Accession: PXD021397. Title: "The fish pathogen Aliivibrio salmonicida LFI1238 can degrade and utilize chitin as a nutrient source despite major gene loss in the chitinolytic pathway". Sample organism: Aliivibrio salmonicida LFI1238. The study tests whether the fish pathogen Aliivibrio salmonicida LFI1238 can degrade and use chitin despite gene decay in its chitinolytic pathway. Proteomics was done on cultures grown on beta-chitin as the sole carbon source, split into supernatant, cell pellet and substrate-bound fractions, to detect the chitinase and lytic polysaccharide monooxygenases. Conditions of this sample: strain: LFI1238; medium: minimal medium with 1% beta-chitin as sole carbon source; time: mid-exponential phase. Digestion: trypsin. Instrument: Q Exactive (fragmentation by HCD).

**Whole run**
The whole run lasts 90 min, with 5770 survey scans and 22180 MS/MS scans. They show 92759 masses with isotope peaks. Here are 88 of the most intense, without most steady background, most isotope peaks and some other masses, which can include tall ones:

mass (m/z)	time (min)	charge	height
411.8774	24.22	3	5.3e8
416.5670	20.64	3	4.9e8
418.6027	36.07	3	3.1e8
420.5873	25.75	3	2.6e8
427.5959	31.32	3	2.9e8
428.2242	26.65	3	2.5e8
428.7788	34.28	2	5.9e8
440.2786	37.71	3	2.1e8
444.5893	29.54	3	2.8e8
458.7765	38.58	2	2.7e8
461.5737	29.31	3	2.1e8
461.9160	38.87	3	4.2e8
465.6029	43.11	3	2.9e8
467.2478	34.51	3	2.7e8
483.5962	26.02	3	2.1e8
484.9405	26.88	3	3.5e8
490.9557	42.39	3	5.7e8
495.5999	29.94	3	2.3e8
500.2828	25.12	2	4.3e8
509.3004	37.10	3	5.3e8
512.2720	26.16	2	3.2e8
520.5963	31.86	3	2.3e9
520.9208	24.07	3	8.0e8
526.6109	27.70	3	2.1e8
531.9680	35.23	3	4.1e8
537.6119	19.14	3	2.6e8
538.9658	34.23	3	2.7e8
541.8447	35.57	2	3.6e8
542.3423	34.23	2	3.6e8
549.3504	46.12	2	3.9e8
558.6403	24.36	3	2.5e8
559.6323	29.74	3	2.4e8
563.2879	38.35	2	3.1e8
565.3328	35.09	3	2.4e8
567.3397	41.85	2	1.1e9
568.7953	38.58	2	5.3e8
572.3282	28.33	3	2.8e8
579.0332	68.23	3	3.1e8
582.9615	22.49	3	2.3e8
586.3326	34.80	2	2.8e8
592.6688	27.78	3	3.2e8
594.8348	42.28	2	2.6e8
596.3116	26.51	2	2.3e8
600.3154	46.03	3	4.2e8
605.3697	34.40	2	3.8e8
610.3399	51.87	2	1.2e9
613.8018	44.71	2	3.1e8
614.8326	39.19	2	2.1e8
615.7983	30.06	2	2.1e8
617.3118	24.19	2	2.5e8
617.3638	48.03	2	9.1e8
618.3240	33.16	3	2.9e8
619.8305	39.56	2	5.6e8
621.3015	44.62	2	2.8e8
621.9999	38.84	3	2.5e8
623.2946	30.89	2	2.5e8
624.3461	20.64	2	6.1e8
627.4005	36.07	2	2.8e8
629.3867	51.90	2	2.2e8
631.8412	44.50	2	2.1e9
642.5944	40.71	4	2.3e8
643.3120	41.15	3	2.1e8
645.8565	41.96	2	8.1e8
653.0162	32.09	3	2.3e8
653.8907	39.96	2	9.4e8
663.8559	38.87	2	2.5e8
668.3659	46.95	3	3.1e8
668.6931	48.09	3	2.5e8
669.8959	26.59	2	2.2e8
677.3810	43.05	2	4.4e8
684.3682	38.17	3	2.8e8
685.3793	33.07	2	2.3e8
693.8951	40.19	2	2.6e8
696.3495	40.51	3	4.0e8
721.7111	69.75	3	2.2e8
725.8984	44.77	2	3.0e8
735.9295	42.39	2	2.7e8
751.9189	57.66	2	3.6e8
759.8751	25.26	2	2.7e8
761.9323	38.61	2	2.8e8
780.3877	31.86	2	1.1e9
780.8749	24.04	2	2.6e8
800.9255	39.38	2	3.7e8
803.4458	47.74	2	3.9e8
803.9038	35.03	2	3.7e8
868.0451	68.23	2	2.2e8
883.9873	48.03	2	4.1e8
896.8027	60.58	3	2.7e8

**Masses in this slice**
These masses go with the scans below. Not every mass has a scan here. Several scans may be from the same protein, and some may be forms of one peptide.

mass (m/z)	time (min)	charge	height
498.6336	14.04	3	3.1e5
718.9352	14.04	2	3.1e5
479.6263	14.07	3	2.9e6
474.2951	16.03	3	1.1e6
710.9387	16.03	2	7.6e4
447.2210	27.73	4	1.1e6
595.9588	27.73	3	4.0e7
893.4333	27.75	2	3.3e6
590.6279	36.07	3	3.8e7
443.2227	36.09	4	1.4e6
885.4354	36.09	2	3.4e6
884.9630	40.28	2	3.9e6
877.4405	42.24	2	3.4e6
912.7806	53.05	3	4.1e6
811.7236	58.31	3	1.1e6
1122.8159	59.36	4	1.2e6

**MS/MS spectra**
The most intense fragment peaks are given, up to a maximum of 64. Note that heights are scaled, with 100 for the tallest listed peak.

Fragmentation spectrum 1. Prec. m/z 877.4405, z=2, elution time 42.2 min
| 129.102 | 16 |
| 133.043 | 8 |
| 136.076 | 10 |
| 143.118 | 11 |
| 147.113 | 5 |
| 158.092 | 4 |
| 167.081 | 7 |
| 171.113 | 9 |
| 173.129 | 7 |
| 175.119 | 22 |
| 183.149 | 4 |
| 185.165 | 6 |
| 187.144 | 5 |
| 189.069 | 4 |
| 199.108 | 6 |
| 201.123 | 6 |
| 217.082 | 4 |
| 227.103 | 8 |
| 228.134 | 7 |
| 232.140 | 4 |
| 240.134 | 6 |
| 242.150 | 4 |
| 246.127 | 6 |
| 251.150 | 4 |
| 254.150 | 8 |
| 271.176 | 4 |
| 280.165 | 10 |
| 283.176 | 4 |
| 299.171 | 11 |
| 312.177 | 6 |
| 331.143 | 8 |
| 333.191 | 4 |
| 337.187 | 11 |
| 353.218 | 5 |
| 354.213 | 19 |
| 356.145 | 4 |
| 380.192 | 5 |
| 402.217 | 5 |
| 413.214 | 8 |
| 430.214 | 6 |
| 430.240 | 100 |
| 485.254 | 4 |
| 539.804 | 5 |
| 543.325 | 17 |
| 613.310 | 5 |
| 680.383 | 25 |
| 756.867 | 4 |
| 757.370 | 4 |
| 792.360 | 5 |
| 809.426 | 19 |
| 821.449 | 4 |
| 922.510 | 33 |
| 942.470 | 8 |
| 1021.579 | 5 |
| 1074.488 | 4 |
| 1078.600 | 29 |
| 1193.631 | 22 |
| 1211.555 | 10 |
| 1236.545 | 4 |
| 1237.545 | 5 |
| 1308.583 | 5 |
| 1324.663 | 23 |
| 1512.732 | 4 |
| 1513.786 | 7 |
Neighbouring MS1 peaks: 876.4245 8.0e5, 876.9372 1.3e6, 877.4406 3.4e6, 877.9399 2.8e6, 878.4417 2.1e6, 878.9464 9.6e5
Proposed peptide: AGLGMMDGVLEHIPSAR
Confidence: confident, 99%
Source protein: Uracil phosphoribosyltransferase (upp, B6EJU2)
Annotated peaks:
- y1, 175.119
- y3, 333.191
- y4, 430.240
- y5, 543.325
- y6, 680.383
- y7, 809.426
- y8, 922.510
- y9, 1021.579
- y10, 1078.600
- y10++, 539.804
- y11, 1193.631
- y14, 1512.732
- y14++, 756.867
- b3, 242.150
- b4, 299.171
- b5, 430.214
- b11, 1074.488
- b12, 1211.555
- y1-NH3, 158.092
- y4-NH3, 413.214
- a4, 271.176
- a5, 402.217
- internal GL-CO, 143.118
- internal GL, 171.113
- internal GM, 189.069
- internal GLG, 228.134
- internal HI, 251.150
- internal LEH, 380.192
- y14++ iso1, 757.370

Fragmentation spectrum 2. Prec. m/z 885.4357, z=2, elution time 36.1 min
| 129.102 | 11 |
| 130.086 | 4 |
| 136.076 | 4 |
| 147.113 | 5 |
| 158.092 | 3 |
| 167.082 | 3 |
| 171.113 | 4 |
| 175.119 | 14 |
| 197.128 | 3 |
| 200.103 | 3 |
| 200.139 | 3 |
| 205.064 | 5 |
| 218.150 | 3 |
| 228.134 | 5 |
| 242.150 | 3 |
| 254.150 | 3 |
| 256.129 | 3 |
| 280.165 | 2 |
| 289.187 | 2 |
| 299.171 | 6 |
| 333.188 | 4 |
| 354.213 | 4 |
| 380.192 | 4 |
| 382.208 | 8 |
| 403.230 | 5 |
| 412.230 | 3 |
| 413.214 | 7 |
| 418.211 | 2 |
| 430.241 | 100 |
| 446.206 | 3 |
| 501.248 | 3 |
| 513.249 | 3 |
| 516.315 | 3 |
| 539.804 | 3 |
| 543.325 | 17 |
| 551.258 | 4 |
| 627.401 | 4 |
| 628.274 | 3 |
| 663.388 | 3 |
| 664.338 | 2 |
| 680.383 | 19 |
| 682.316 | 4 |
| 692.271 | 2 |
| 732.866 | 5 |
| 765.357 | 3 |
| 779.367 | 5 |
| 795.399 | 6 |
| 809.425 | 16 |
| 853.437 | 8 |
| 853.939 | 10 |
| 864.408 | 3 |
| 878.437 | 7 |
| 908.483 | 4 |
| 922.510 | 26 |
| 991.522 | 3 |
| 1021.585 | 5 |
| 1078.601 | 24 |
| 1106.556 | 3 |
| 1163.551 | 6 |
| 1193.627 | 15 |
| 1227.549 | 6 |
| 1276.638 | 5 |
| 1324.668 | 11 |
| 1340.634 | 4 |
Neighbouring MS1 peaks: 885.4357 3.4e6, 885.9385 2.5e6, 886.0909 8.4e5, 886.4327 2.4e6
Compared with scan 1, the neutral mass is about 15.99 Da heavier. The peaks in common include scan 1's y5, y6, y7, y8, y9, y10, y10++ and y11. Shifted by that mass: that scan's b5 to 446.206, b12 to 1227.549.
Proposed peptide: AGLGM[Oxidation]MDGVLEHIPSAR
Confidence: confident, 99%
Source protein: Uracil phosphoribosyltransferase (upp, B6EJU2)
Annotated peaks:
- y1, 175.119
- y3, 333.188
- y4, 430.241
- y5, 543.325
- y6, 680.383
- y7, 809.425
- y8, 922.510
- y9, 1021.585
- y10, 1078.601
- y10++, 539.804
- y11, 1193.627
- y12, 1324.668
- b3, 242.150
- b4, 299.171
- b5, 446.206
- b7, 692.271
- b12, 1227.549
- b13, 1340.634
- y1-NH3, 158.092
- y4-H2O, 412.230
- y4-NH3, 413.214
- b5-CH4SO, 382.208
- b6-CH4SO, 513.249
- b7-CH4SO, 628.274
- b12-CH4SO, 1163.551
- b13-CH4SO, 1276.638
- a5, 418.211
- precursor-CH4SO++, 853.437
- internal GL, 171.113
- internal GM[Oxidation], 205.064
- internal GLG, 228.134
- internal PSA, 256.129
- internal LEH, 380.192
- precursor-CH4SO++ iso1, 853.939

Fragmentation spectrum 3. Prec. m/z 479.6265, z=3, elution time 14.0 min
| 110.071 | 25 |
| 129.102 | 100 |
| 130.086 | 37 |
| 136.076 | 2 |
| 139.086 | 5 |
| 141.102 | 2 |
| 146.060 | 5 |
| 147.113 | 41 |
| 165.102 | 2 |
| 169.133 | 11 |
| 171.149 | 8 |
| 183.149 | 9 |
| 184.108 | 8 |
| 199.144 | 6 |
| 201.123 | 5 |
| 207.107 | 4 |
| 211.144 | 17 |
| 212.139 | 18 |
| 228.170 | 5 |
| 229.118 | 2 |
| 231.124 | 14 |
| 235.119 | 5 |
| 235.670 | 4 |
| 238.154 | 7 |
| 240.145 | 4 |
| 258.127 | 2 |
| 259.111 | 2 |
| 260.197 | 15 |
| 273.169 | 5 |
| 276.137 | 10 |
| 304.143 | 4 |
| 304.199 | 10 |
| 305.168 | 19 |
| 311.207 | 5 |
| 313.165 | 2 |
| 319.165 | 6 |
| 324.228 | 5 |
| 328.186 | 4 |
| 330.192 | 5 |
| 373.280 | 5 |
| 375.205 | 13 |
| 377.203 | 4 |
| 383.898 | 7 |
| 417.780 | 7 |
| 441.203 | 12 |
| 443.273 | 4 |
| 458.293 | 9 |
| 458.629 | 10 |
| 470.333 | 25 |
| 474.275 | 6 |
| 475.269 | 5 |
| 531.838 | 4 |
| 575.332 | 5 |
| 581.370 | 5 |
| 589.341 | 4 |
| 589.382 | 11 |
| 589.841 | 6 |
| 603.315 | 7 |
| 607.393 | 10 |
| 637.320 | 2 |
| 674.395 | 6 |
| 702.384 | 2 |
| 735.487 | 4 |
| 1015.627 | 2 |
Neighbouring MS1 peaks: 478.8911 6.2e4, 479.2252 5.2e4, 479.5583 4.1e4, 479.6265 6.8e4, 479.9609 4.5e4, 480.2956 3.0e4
Proposed peptide: M[Oxidation]KVVEVKHPLIK
Confidence: confident, 99%
Source protein: Uracil phosphoribosyltransferase (upp, B6EJU2)
Annotated peaks:
- y1, 147.113
- y2, 260.197
- y3, 373.280
- y4, 470.333
- y4++, 235.670
- y5, 607.393
- y5++, 304.199
- y6, 735.487
- y7++, 417.780
- y9++, 531.838
- y10++, 581.370
- b2, 276.137
- b3, 375.205
- b4, 474.275
- b5, 603.315
- b6, 702.384
- b10++, 589.341
- y1-H2O, 129.102
- y1-NH3, 130.086
- b2-CH4SO, 212.139
- b2-H2O, 258.127
- b2-NH3, 259.111
- b3-CH4SO, 311.207
- b8-H2O++, 475.269
- precursor-CH4SO+++, 458.293
- internal PLI, 324.228
- internal VVE, 328.186
- immonium H, 110.071
- precursor-CH4SO+++ iso1, 458.629
- b10++ iso1, 589.841

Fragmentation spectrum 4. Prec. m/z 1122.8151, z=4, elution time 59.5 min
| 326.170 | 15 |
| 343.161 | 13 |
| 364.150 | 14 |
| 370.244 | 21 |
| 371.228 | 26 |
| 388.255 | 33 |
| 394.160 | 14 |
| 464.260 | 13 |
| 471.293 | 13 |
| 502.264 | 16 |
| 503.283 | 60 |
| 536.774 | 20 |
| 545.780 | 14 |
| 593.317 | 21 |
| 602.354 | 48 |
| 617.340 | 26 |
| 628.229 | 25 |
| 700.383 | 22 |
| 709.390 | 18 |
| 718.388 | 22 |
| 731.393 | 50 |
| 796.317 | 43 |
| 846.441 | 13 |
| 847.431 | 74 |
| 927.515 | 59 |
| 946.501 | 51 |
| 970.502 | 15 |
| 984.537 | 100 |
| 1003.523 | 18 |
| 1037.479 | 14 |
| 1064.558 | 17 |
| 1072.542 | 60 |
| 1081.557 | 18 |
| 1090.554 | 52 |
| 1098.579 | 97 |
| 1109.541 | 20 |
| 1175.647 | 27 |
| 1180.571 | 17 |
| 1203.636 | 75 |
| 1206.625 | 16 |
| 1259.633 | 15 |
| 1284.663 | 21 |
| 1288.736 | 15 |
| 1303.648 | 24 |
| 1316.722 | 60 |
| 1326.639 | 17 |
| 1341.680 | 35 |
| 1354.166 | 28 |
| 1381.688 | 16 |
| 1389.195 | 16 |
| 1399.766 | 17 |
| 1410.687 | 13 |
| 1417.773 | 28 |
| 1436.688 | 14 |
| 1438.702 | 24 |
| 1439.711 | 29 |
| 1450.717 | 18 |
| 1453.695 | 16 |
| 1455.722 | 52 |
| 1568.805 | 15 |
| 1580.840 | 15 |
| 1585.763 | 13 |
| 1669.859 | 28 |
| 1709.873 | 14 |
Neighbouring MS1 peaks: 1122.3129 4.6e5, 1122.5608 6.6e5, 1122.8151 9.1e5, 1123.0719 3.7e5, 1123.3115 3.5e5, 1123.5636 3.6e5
Proposed peptide: FRELATEVGSLLTYEATSDFETEKVTINGWNGPVEVDQIK as its M+2 isotope
Confidence: confident, 99%
Source protein: Uracil phosphoribosyltransferase (upp, B6EJU2)
Annotated peaks:
- y3, 388.255
- y4, 503.283
- y5, 602.354
- y6, 731.393
- y8, 927.515
- y8++, 464.260
- y9, 984.537
- y10, 1098.579
- y11, 1284.663
- y12, 1341.680
- y13, 1455.722
- y14, 1568.805
- y15, 1669.859
- y22++, 1259.633
- y25++, 1389.195
- y26++, 1453.695
- y28++, 1585.763
- b5, 617.340
- b6, 718.388
- b7, 847.431
- b8, 946.501
- b9, 1003.523
- b9++, 502.264
- b10, 1090.554
- b10++, 545.780
- b11, 1203.636
- b12, 1316.722
- b13, 1417.773
- b13++, 709.390
- b14, 1580.840
- b15, 1709.873
- b21++, 1180.571
- y3-H2O, 370.244
- y3-NH3, 371.228
- y10-NH3, 1081.557
- y13-NH3, 1438.702
- b6-H2O, 700.383
- b10-H2O, 1072.542
- b10-H2O++, 536.774
- b11-H2O++, 593.317
- b13-H2O, 1399.766
- b15-H2O++, 846.441
- b26-H2O++, 1450.717
- a11, 1175.647
- internal PVE, 326.170
- internal VDQ, 343.161
- internal YEA, 364.150
- internal TYE, 394.160
- y13-NH3 iso1, 1439.711

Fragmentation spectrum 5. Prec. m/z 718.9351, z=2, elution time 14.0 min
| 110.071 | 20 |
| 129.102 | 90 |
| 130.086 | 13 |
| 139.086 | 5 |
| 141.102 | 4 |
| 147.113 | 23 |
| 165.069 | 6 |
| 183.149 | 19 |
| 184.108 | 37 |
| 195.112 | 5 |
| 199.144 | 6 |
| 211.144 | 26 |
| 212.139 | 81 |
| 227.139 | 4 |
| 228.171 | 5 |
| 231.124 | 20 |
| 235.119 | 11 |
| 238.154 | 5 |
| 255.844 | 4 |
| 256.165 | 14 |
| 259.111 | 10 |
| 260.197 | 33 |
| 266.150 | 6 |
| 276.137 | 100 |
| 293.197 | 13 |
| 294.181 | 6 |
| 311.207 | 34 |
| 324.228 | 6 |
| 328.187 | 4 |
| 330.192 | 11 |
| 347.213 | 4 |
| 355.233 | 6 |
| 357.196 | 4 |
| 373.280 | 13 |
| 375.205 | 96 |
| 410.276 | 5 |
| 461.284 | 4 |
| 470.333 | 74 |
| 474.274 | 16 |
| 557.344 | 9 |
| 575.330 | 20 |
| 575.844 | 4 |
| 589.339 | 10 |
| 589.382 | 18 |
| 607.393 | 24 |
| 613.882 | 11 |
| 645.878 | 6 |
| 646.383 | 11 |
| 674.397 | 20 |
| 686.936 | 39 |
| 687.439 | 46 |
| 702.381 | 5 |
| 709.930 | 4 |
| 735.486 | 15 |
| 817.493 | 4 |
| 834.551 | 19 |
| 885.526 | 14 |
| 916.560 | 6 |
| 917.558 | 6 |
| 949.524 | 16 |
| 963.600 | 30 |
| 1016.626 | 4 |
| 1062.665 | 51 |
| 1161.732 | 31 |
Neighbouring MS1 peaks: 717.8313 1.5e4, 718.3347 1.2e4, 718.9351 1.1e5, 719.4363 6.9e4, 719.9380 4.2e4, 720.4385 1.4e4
Same neutral mass as scan 3, at another charge and at about the same time. Recurring here: scan 3's b6, b10++, y1, y2, y3, y4, y5 and y6.
Proposed peptide: M[Oxidation]KVVEVKHPLIK
Confidence: confident, 99%
Source protein: Uracil phosphoribosyltransferase (upp, B6EJU2)
Annotated peaks:
- y1, 147.113
- y2, 260.197
- y3, 373.280
- y4, 470.333
- y5, 607.393
- y6, 735.486
- y7, 834.551
- y8, 963.600
- y9, 1062.665
- y10, 1161.732
- b2, 276.137
- b3, 375.205
- b4, 474.274
- b6, 702.381
- b10++, 589.339
- b11++, 645.878
- y1-H2O, 129.102
- y1-NH3, 130.086
- b2-CH4SO, 212.139
- b2-NH3, 259.111
- b3-CH4SO, 311.207
- b3-H2O, 357.196
- b4-CH4SO, 410.276
- b8-H2O, 949.524
- a3, 347.213
- precursor-CH4SO++, 686.936
- precursor-H2O++, 709.930
- internal PL-CO, 183.149
- internal VV, 199.144
- internal PL, 211.144
- internal KV, 228.171
- internal HP, 235.119
- internal PLI, 324.228
- internal VVE, 328.187
- internal HPLI, 461.284
- immonium H, 110.071
- precursor-CH4SO++ iso1, 687.439

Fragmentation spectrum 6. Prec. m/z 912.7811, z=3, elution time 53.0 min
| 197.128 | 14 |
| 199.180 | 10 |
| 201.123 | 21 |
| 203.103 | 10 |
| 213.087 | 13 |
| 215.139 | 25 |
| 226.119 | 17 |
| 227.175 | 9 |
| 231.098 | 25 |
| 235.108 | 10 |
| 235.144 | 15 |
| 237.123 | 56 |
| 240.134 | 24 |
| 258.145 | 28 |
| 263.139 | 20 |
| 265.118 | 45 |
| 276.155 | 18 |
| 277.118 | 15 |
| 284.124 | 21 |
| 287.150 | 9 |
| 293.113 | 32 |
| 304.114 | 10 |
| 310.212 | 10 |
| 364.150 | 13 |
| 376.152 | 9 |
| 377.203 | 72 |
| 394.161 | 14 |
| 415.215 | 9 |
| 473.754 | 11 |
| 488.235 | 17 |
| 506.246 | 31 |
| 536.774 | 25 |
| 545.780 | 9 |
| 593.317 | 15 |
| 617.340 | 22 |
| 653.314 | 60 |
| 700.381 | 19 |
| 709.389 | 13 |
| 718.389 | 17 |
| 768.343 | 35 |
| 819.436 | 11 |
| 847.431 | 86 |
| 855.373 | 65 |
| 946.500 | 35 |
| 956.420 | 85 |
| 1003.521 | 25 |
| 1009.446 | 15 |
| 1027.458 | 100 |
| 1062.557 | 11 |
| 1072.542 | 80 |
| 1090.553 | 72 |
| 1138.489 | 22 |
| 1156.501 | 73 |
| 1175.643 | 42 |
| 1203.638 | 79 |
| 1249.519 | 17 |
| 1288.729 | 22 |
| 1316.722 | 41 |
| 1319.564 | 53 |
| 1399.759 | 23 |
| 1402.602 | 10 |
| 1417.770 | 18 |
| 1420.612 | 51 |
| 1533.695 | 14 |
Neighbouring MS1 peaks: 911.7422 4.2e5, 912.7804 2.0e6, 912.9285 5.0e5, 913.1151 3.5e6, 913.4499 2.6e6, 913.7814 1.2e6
Proposed peptide: FRELATEVGSLLTYEATSDFETEK
Confidence: confident, 99%
Source protein: Uracil phosphoribosyltransferase (upp, B6EJU2)
Annotated peaks:
- y2, 276.155
- y3, 377.203
- y4, 506.246
- y5, 653.314
- y6, 768.343
- y7, 855.373
- y8, 956.420
- y9, 1027.458
- y10, 1156.501
- y11, 1319.564
- y12, 1420.612
- y13, 1533.695
- b5, 617.340
- b6, 718.389
- b7, 847.431
- b8, 946.500
- b8++, 473.754
- b9, 1003.521
- b10, 1090.553
- b10++, 545.780
- b11, 1203.638
- b12, 1316.722
- b13, 1417.770
- b13++, 709.389
- y2-H2O, 258.145
- y4-H2O, 488.235
- y9-H2O, 1009.446
- y10-H2O, 1138.489
- y12-H2O, 1402.602
- b2-NH3, 287.150
- b6-H2O, 700.381
- b10-H2O, 1072.542
- b10-H2O++, 536.774
- b11-H2O++, 593.317
- b13-H2O, 1399.759
- a7, 819.436
- a10, 1062.557
- a11, 1175.643
- a12, 1288.729
- internal LT-H2O, 197.128
- internal LL-CO, 199.180
- internal SL, 201.123
- internal TE-CO, 203.103
- internal TE-H2O, 213.087
- internal LT, 215.139
- internal LL, 227.175
- internal TE, 231.098
- internal TY-CO, 237.123
- internal TY, 265.118
- internal FE, 277.118
- internal YE, 293.113
- internal TSD, 304.114
- internal YEA, 364.150
- internal TYE-H2O, 376.152
- internal TYE, 394.161

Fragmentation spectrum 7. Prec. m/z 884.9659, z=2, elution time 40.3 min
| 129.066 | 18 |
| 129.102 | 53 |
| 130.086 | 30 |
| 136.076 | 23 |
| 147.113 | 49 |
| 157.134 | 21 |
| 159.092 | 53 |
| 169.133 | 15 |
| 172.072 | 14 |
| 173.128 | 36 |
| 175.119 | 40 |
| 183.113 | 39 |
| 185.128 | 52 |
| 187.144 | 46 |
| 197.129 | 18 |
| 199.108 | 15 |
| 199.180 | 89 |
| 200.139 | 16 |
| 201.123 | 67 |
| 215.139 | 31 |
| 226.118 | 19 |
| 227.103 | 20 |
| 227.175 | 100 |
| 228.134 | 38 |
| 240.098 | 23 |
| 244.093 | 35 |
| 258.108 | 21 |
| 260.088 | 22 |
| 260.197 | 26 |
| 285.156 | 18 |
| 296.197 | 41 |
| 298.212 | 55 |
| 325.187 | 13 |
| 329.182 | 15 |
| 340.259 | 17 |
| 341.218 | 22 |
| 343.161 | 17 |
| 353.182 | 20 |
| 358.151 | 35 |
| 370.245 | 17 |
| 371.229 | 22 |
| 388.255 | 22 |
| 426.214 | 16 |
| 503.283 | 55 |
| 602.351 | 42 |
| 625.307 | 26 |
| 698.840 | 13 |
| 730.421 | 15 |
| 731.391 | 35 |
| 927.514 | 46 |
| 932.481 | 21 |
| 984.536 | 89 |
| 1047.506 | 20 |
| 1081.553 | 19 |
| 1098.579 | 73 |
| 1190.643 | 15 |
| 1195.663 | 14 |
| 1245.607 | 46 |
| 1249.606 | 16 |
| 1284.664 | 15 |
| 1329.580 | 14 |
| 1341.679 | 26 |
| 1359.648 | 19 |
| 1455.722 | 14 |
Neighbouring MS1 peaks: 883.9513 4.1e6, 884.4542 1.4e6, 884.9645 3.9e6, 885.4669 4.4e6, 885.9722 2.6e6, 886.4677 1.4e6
Proposed peptide: VTINGWNGPVEVDQIK
Confidence: confident, 99%
Source protein: Uracil phosphoribosyltransferase (upp, B6EJU2)
Annotated peaks:
- y1, 147.113
- y2, 260.197
- y3, 388.255
- y4, 503.283
- y5, 602.351
- y6, 731.391
- y8, 927.514
- y9, 984.536
- y10, 1098.579
- y11, 1284.664
- y12, 1341.679
- y13, 1455.722
- b2, 201.123
- y1-H2O, 129.102
- y1-NH3, 130.086
- y3-H2O, 370.245
- y3-NH3, 371.229
- y10-NH3, 1081.553
- b2-H2O, 183.113
- b3-H2O, 296.197
- a2, 173.128
- internal PV-CO, 169.133
- internal NG, 172.072
- internal TI-CO, 187.144
- internal PV, 197.129
- internal IN-CO, 200.139
- internal TI, 215.139
- internal IN, 228.134
- internal DQ, 244.093
- internal ING, 285.156
- internal TIN, 329.182
- internal VDQ, 343.161
- internal NGW, 358.151
- immonium W, 159.092
Probably co-isolated: AILINPTDSDAVSNAIR (2+), giving y1 175.119, b2 185.128, b3 298.212, y7 730.421, y9 932.481, y10 1047.506, y12 1245.607, y13 1359.648

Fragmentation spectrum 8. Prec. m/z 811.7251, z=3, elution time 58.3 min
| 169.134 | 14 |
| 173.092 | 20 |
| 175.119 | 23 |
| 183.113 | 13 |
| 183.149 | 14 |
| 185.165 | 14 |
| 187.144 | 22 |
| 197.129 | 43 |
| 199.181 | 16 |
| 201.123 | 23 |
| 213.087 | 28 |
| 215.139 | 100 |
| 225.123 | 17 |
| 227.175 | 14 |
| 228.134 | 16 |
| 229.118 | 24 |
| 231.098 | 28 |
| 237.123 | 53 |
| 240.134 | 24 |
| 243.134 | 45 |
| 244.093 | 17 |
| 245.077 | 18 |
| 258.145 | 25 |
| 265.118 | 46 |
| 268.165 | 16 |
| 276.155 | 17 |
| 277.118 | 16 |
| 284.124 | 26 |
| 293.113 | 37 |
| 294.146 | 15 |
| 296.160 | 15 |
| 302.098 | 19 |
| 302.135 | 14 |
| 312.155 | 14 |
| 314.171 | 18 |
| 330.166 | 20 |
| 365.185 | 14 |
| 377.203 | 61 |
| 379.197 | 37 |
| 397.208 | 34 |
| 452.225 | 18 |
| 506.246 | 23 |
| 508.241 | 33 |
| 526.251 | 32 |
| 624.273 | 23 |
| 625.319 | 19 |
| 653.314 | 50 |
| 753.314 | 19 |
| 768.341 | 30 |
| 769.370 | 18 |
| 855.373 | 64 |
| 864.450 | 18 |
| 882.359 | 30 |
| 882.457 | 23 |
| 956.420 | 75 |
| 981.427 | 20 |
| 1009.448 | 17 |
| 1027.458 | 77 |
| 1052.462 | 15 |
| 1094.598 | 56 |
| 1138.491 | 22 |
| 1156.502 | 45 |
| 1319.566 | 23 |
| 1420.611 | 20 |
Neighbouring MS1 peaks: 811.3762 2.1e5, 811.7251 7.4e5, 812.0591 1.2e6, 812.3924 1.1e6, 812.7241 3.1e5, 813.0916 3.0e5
Against scan 6, this peptide measures about 303.17 Da lighter. Recurring here: that scan's y5, y6, y7, y8, y9, y10, y11 and y12. Shifted by that mass: that scan's b5 to 314.171 (b3 here).
Proposed peptide: ELATEVGSLLTYEATSDFETEK
Confidence: confident, 99%
Source protein: Uracil phosphoribosyltransferase (upp, B6EJU2)
Annotated peaks:
- y2, 276.155
- y3, 377.203
- y4, 506.246
- y5, 653.314
- y6, 768.341
- y7, 855.373
- y8, 956.420
- y9, 1027.458
- y10, 1156.502
- y11, 1319.566
- y12, 1420.611
- b2, 243.134
- b3, 314.171
- y2-H2O, 258.145
- y9-H2O, 1009.448
- y10-H2O, 1138.491
- b2-H2O, 225.123
- b3-H2O, 296.160
- b4-H2O, 397.208
- b5-H2O, 526.251
- b6-H2O, 625.319
- b8-H2O, 769.370
- b9-H2O, 882.457
- a2, 215.139
- internal AT, 173.092
- internal SL-H2O, 183.113
- internal LL-CO, 199.181
- internal SL, 201.123
- internal TE-H2O, 213.087
- internal LL, 227.175
- internal EV, 229.118
- internal TE, 231.098
- internal TY-CO, 237.123
- internal TY, 265.118
- internal FE, 277.118
- internal ATE-H2O, 284.124
- internal YE, 293.113
- internal ATE, 302.135
- internal TEV-H2O, 312.155
- internal TEV, 330.166

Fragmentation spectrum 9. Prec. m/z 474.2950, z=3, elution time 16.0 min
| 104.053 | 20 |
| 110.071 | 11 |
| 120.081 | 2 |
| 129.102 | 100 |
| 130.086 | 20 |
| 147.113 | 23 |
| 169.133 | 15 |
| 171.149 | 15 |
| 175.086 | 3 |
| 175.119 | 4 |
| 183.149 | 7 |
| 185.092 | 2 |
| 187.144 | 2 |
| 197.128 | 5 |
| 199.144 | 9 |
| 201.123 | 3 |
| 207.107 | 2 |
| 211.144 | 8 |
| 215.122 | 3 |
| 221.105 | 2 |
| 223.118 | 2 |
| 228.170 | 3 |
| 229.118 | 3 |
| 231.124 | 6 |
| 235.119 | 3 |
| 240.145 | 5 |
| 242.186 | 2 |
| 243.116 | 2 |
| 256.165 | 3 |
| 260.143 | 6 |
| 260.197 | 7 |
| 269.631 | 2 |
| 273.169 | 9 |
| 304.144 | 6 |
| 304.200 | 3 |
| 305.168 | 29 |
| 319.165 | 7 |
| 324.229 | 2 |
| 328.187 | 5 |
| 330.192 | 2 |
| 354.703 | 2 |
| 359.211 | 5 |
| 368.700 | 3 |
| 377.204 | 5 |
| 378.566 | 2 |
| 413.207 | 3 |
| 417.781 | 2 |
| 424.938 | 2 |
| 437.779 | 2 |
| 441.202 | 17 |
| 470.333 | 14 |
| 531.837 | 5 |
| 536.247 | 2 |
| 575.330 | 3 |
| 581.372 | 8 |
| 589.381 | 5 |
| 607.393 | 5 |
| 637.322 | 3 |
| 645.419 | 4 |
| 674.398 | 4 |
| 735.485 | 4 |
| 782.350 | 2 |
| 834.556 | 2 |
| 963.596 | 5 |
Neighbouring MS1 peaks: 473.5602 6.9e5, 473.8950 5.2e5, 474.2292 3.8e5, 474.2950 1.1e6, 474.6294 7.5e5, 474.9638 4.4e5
Compared with scan 5, the neutral mass is about 15.99 Da lighter. Shared peaks include that scan's y1, y2, y4, y5, y6, y7 and y8. Shifted by that mass: that scan's b2 to 260.143, b3 to 359.211.
Proposed peptide: MKVVEVKHPLIK
Confidence: confident, 99%
Source protein: Uracil phosphoribosyltransferase (upp, B6EJU2)
Annotated peaks:
- y1, 147.113
- y2, 260.197
- y3++, 187.144
- y4, 470.333
- y5, 607.393
- y5++, 304.200
- y6, 735.485
- y7, 834.556
- y7++, 417.781
- y8, 963.596
- y9++, 531.837
- y10++, 581.372
- y11++, 645.419
- b2, 260.143
- b3, 359.211
- y1-H2O, 129.102
- y1-NH3, 130.086
- y2-H2O, 242.186
- b2-NH3, 243.116
- internal PLI, 324.229
- internal VVE, 328.187
- immonium M, 104.053
- immonium H, 110.071

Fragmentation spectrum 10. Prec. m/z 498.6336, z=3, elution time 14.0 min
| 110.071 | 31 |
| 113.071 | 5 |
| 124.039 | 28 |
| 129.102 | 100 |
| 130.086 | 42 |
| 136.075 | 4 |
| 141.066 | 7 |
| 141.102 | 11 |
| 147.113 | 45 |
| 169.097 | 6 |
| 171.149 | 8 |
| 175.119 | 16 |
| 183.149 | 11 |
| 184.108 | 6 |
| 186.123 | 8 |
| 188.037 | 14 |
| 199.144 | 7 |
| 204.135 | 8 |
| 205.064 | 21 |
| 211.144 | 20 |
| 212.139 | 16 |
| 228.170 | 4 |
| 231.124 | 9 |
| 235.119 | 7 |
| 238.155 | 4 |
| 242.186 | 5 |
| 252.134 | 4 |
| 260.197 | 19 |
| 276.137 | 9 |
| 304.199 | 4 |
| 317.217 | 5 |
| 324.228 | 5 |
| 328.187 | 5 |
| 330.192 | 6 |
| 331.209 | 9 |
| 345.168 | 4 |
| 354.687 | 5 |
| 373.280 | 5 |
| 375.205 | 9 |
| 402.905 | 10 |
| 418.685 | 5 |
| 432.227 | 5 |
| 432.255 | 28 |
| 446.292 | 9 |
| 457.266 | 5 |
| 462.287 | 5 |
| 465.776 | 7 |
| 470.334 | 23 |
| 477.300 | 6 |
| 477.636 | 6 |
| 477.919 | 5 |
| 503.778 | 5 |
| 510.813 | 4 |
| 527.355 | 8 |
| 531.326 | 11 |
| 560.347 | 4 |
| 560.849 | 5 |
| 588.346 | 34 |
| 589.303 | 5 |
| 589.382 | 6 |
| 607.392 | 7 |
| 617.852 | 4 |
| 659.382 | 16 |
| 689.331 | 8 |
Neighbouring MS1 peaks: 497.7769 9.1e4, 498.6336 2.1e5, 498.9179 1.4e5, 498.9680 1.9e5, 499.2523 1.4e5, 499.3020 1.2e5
Relative to scan 3, this peptide measures about 57.02 Da heavier. The peaks in common include that scan's b2, b3, y1, y2, y3, y4, y5 and y5++. Shifted by that mass, divided by the ion's charge: that scan's b10++ to 617.852, y7++ to 446.292, y9++ to 560.347.
Proposed peptide: M[Oxidation]KVVEVK[Carbamidomethyl]HPLIK
Confidence: likely, 70%
Source protein: Uracil phosphoribosyltransferase (upp, B6EJU2), if the peptide is right
Annotated peaks:
- y1, 147.113
- y2, 260.197
- y3, 373.280
- y4, 470.334
- y5, 607.392
- y5++, 304.199
- y7++, 446.292
- y8++, 510.813
- y9++, 560.347
- b2, 276.137
- b3, 375.205
- b10++, 617.852
- y1-H2O, 129.102
- y1-NH3, 130.086
- y2-H2O, 242.186
- b2-CH4SO, 212.139
- b8-H2O++, 503.778
- precursor-CH4SO+++, 477.300
- internal PLI, 324.228
- internal VVE, 328.187
- immonium H, 110.071
- precursor-CH4SO+++ iso1, 477.636
- y9++ iso1, 560.849

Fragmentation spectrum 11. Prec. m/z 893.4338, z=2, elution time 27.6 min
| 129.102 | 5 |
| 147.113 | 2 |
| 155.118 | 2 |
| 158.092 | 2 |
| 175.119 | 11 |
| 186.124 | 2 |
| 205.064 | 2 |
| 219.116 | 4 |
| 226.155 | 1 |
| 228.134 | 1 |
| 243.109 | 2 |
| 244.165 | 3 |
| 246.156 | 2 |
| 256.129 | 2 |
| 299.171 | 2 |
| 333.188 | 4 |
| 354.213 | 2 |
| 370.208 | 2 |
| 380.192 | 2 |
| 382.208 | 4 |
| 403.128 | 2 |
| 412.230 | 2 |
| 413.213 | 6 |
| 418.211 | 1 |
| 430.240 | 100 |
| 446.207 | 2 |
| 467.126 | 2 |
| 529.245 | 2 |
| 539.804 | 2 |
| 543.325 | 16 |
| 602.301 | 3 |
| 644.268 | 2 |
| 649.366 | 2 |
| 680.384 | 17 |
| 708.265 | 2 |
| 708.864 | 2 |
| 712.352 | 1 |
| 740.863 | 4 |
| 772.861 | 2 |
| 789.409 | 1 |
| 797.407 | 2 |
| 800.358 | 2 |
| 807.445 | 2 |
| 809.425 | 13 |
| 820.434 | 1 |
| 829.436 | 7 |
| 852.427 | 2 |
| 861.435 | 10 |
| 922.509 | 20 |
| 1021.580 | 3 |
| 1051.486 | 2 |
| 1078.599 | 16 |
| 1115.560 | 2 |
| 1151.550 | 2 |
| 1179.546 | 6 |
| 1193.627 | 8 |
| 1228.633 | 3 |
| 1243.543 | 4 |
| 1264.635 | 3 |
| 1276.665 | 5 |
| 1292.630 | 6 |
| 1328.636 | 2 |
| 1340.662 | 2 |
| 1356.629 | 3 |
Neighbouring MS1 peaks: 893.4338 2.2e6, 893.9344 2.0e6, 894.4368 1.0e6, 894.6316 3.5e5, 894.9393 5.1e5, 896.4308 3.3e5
Relative to scan 2, this peptide measures about 16.00 Da heavier. Shared peaks include that scan's y5, y6, y7, y8, y9, y10, y10++ and y11. Moved by the same mass: scan 2's b7 to 708.265, b12 to 1243.543, b13 to 1356.629, y12 to 1340.662.
Proposed peptide: AGLGM[Oxidation]M[Oxidation]DGVLEHIPSAR
Confidence: confident, 99%
Source protein: Uracil phosphoribosyltransferase (upp, B6EJU2)
Annotated peaks:
- y1, 175.119
- y2, 246.156
- y3, 333.188
- y4, 430.240
- y5, 543.325
- y6, 680.384
- y7, 809.425
- y8, 922.509
- y9, 1021.580
- y10, 1078.599
- y10++, 539.804
- y11, 1193.627
- y12, 1340.662
- y14++, 772.861
- b4, 299.171
- b5, 446.207
- b7, 708.265
- b12, 1243.543
- b13, 1356.629
- y1-NH3, 158.092
- y4-H2O, 412.230
- y4-NH3, 413.213
- y12-CH4SO, 1276.665
- y14-CH4SO++, 740.863
- b5-CH4SO, 382.208
- b6-CH4SO, 529.245
- b7-CH4SO, 644.268
- b9-CH4SO, 800.358
- b12-CH4SO, 1179.546
- b13-CH4SO, 1292.630
- a5, 418.211
- a13, 1328.636
- precursor-CH4SO++, 861.435
- internal GM[Oxidation], 205.064
- internal GLG, 228.134
- internal PSA, 256.129
- internal LEH, 380.192
- internal GM[Oxidation]M[Oxidation]D, 467.126

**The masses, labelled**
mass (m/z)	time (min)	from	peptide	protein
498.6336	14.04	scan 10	M[Oxidation]KVVEVK[Carbamidomethyl]HPLIK (uncertain)	upp, if the peptide is right
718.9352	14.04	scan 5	M[Oxidation]KVVEVKHPLIK	upp
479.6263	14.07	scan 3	M[Oxidation]KVVEVKHPLIK	upp
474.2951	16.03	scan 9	MKVVEVKHPLIK	upp
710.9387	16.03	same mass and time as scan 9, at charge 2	MKVVEVKHPLIK	upp
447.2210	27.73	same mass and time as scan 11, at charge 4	AGLGM[Oxidation]M[Oxidation]DGVLEHIPSAR	upp
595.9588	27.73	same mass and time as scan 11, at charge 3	AGLGM[Oxidation]M[Oxidation]DGVLEHIPSAR	upp
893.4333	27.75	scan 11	AGLGM[Oxidation]M[Oxidation]DGVLEHIPSAR	upp
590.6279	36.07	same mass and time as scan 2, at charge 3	AGLGM[Oxidation]MDGVLEHIPSAR	upp
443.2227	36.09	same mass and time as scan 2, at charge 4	AGLGM[Oxidation]MDGVLEHIPSAR	upp
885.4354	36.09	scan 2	AGLGM[Oxidation]MDGVLEHIPSAR	upp
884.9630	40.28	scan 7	VTINGWNGPVEVDQIK	upp
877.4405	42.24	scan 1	AGLGMMDGVLEHIPSAR	upp
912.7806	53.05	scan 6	FRELATEVGSLLTYEATSDFETEK	upp
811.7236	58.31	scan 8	ELATEVGSLLTYEATSDFETEK	upp
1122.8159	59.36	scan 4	FRELATEVGSLLTYEATSDFETEKVTINGWNGPVEVDQIK as its M+2 isotope	upp

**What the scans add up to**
- Scans 1, 2, 3, 4, 5, 6, 7, 8, 9 and 11: 6 peptides of Uracil phosphoribosyltransferase (upp, B6EJU2). These scans cover residues 1-12, 28-67 and 79-95 of its 208 residues. Scan 10 may belong here too.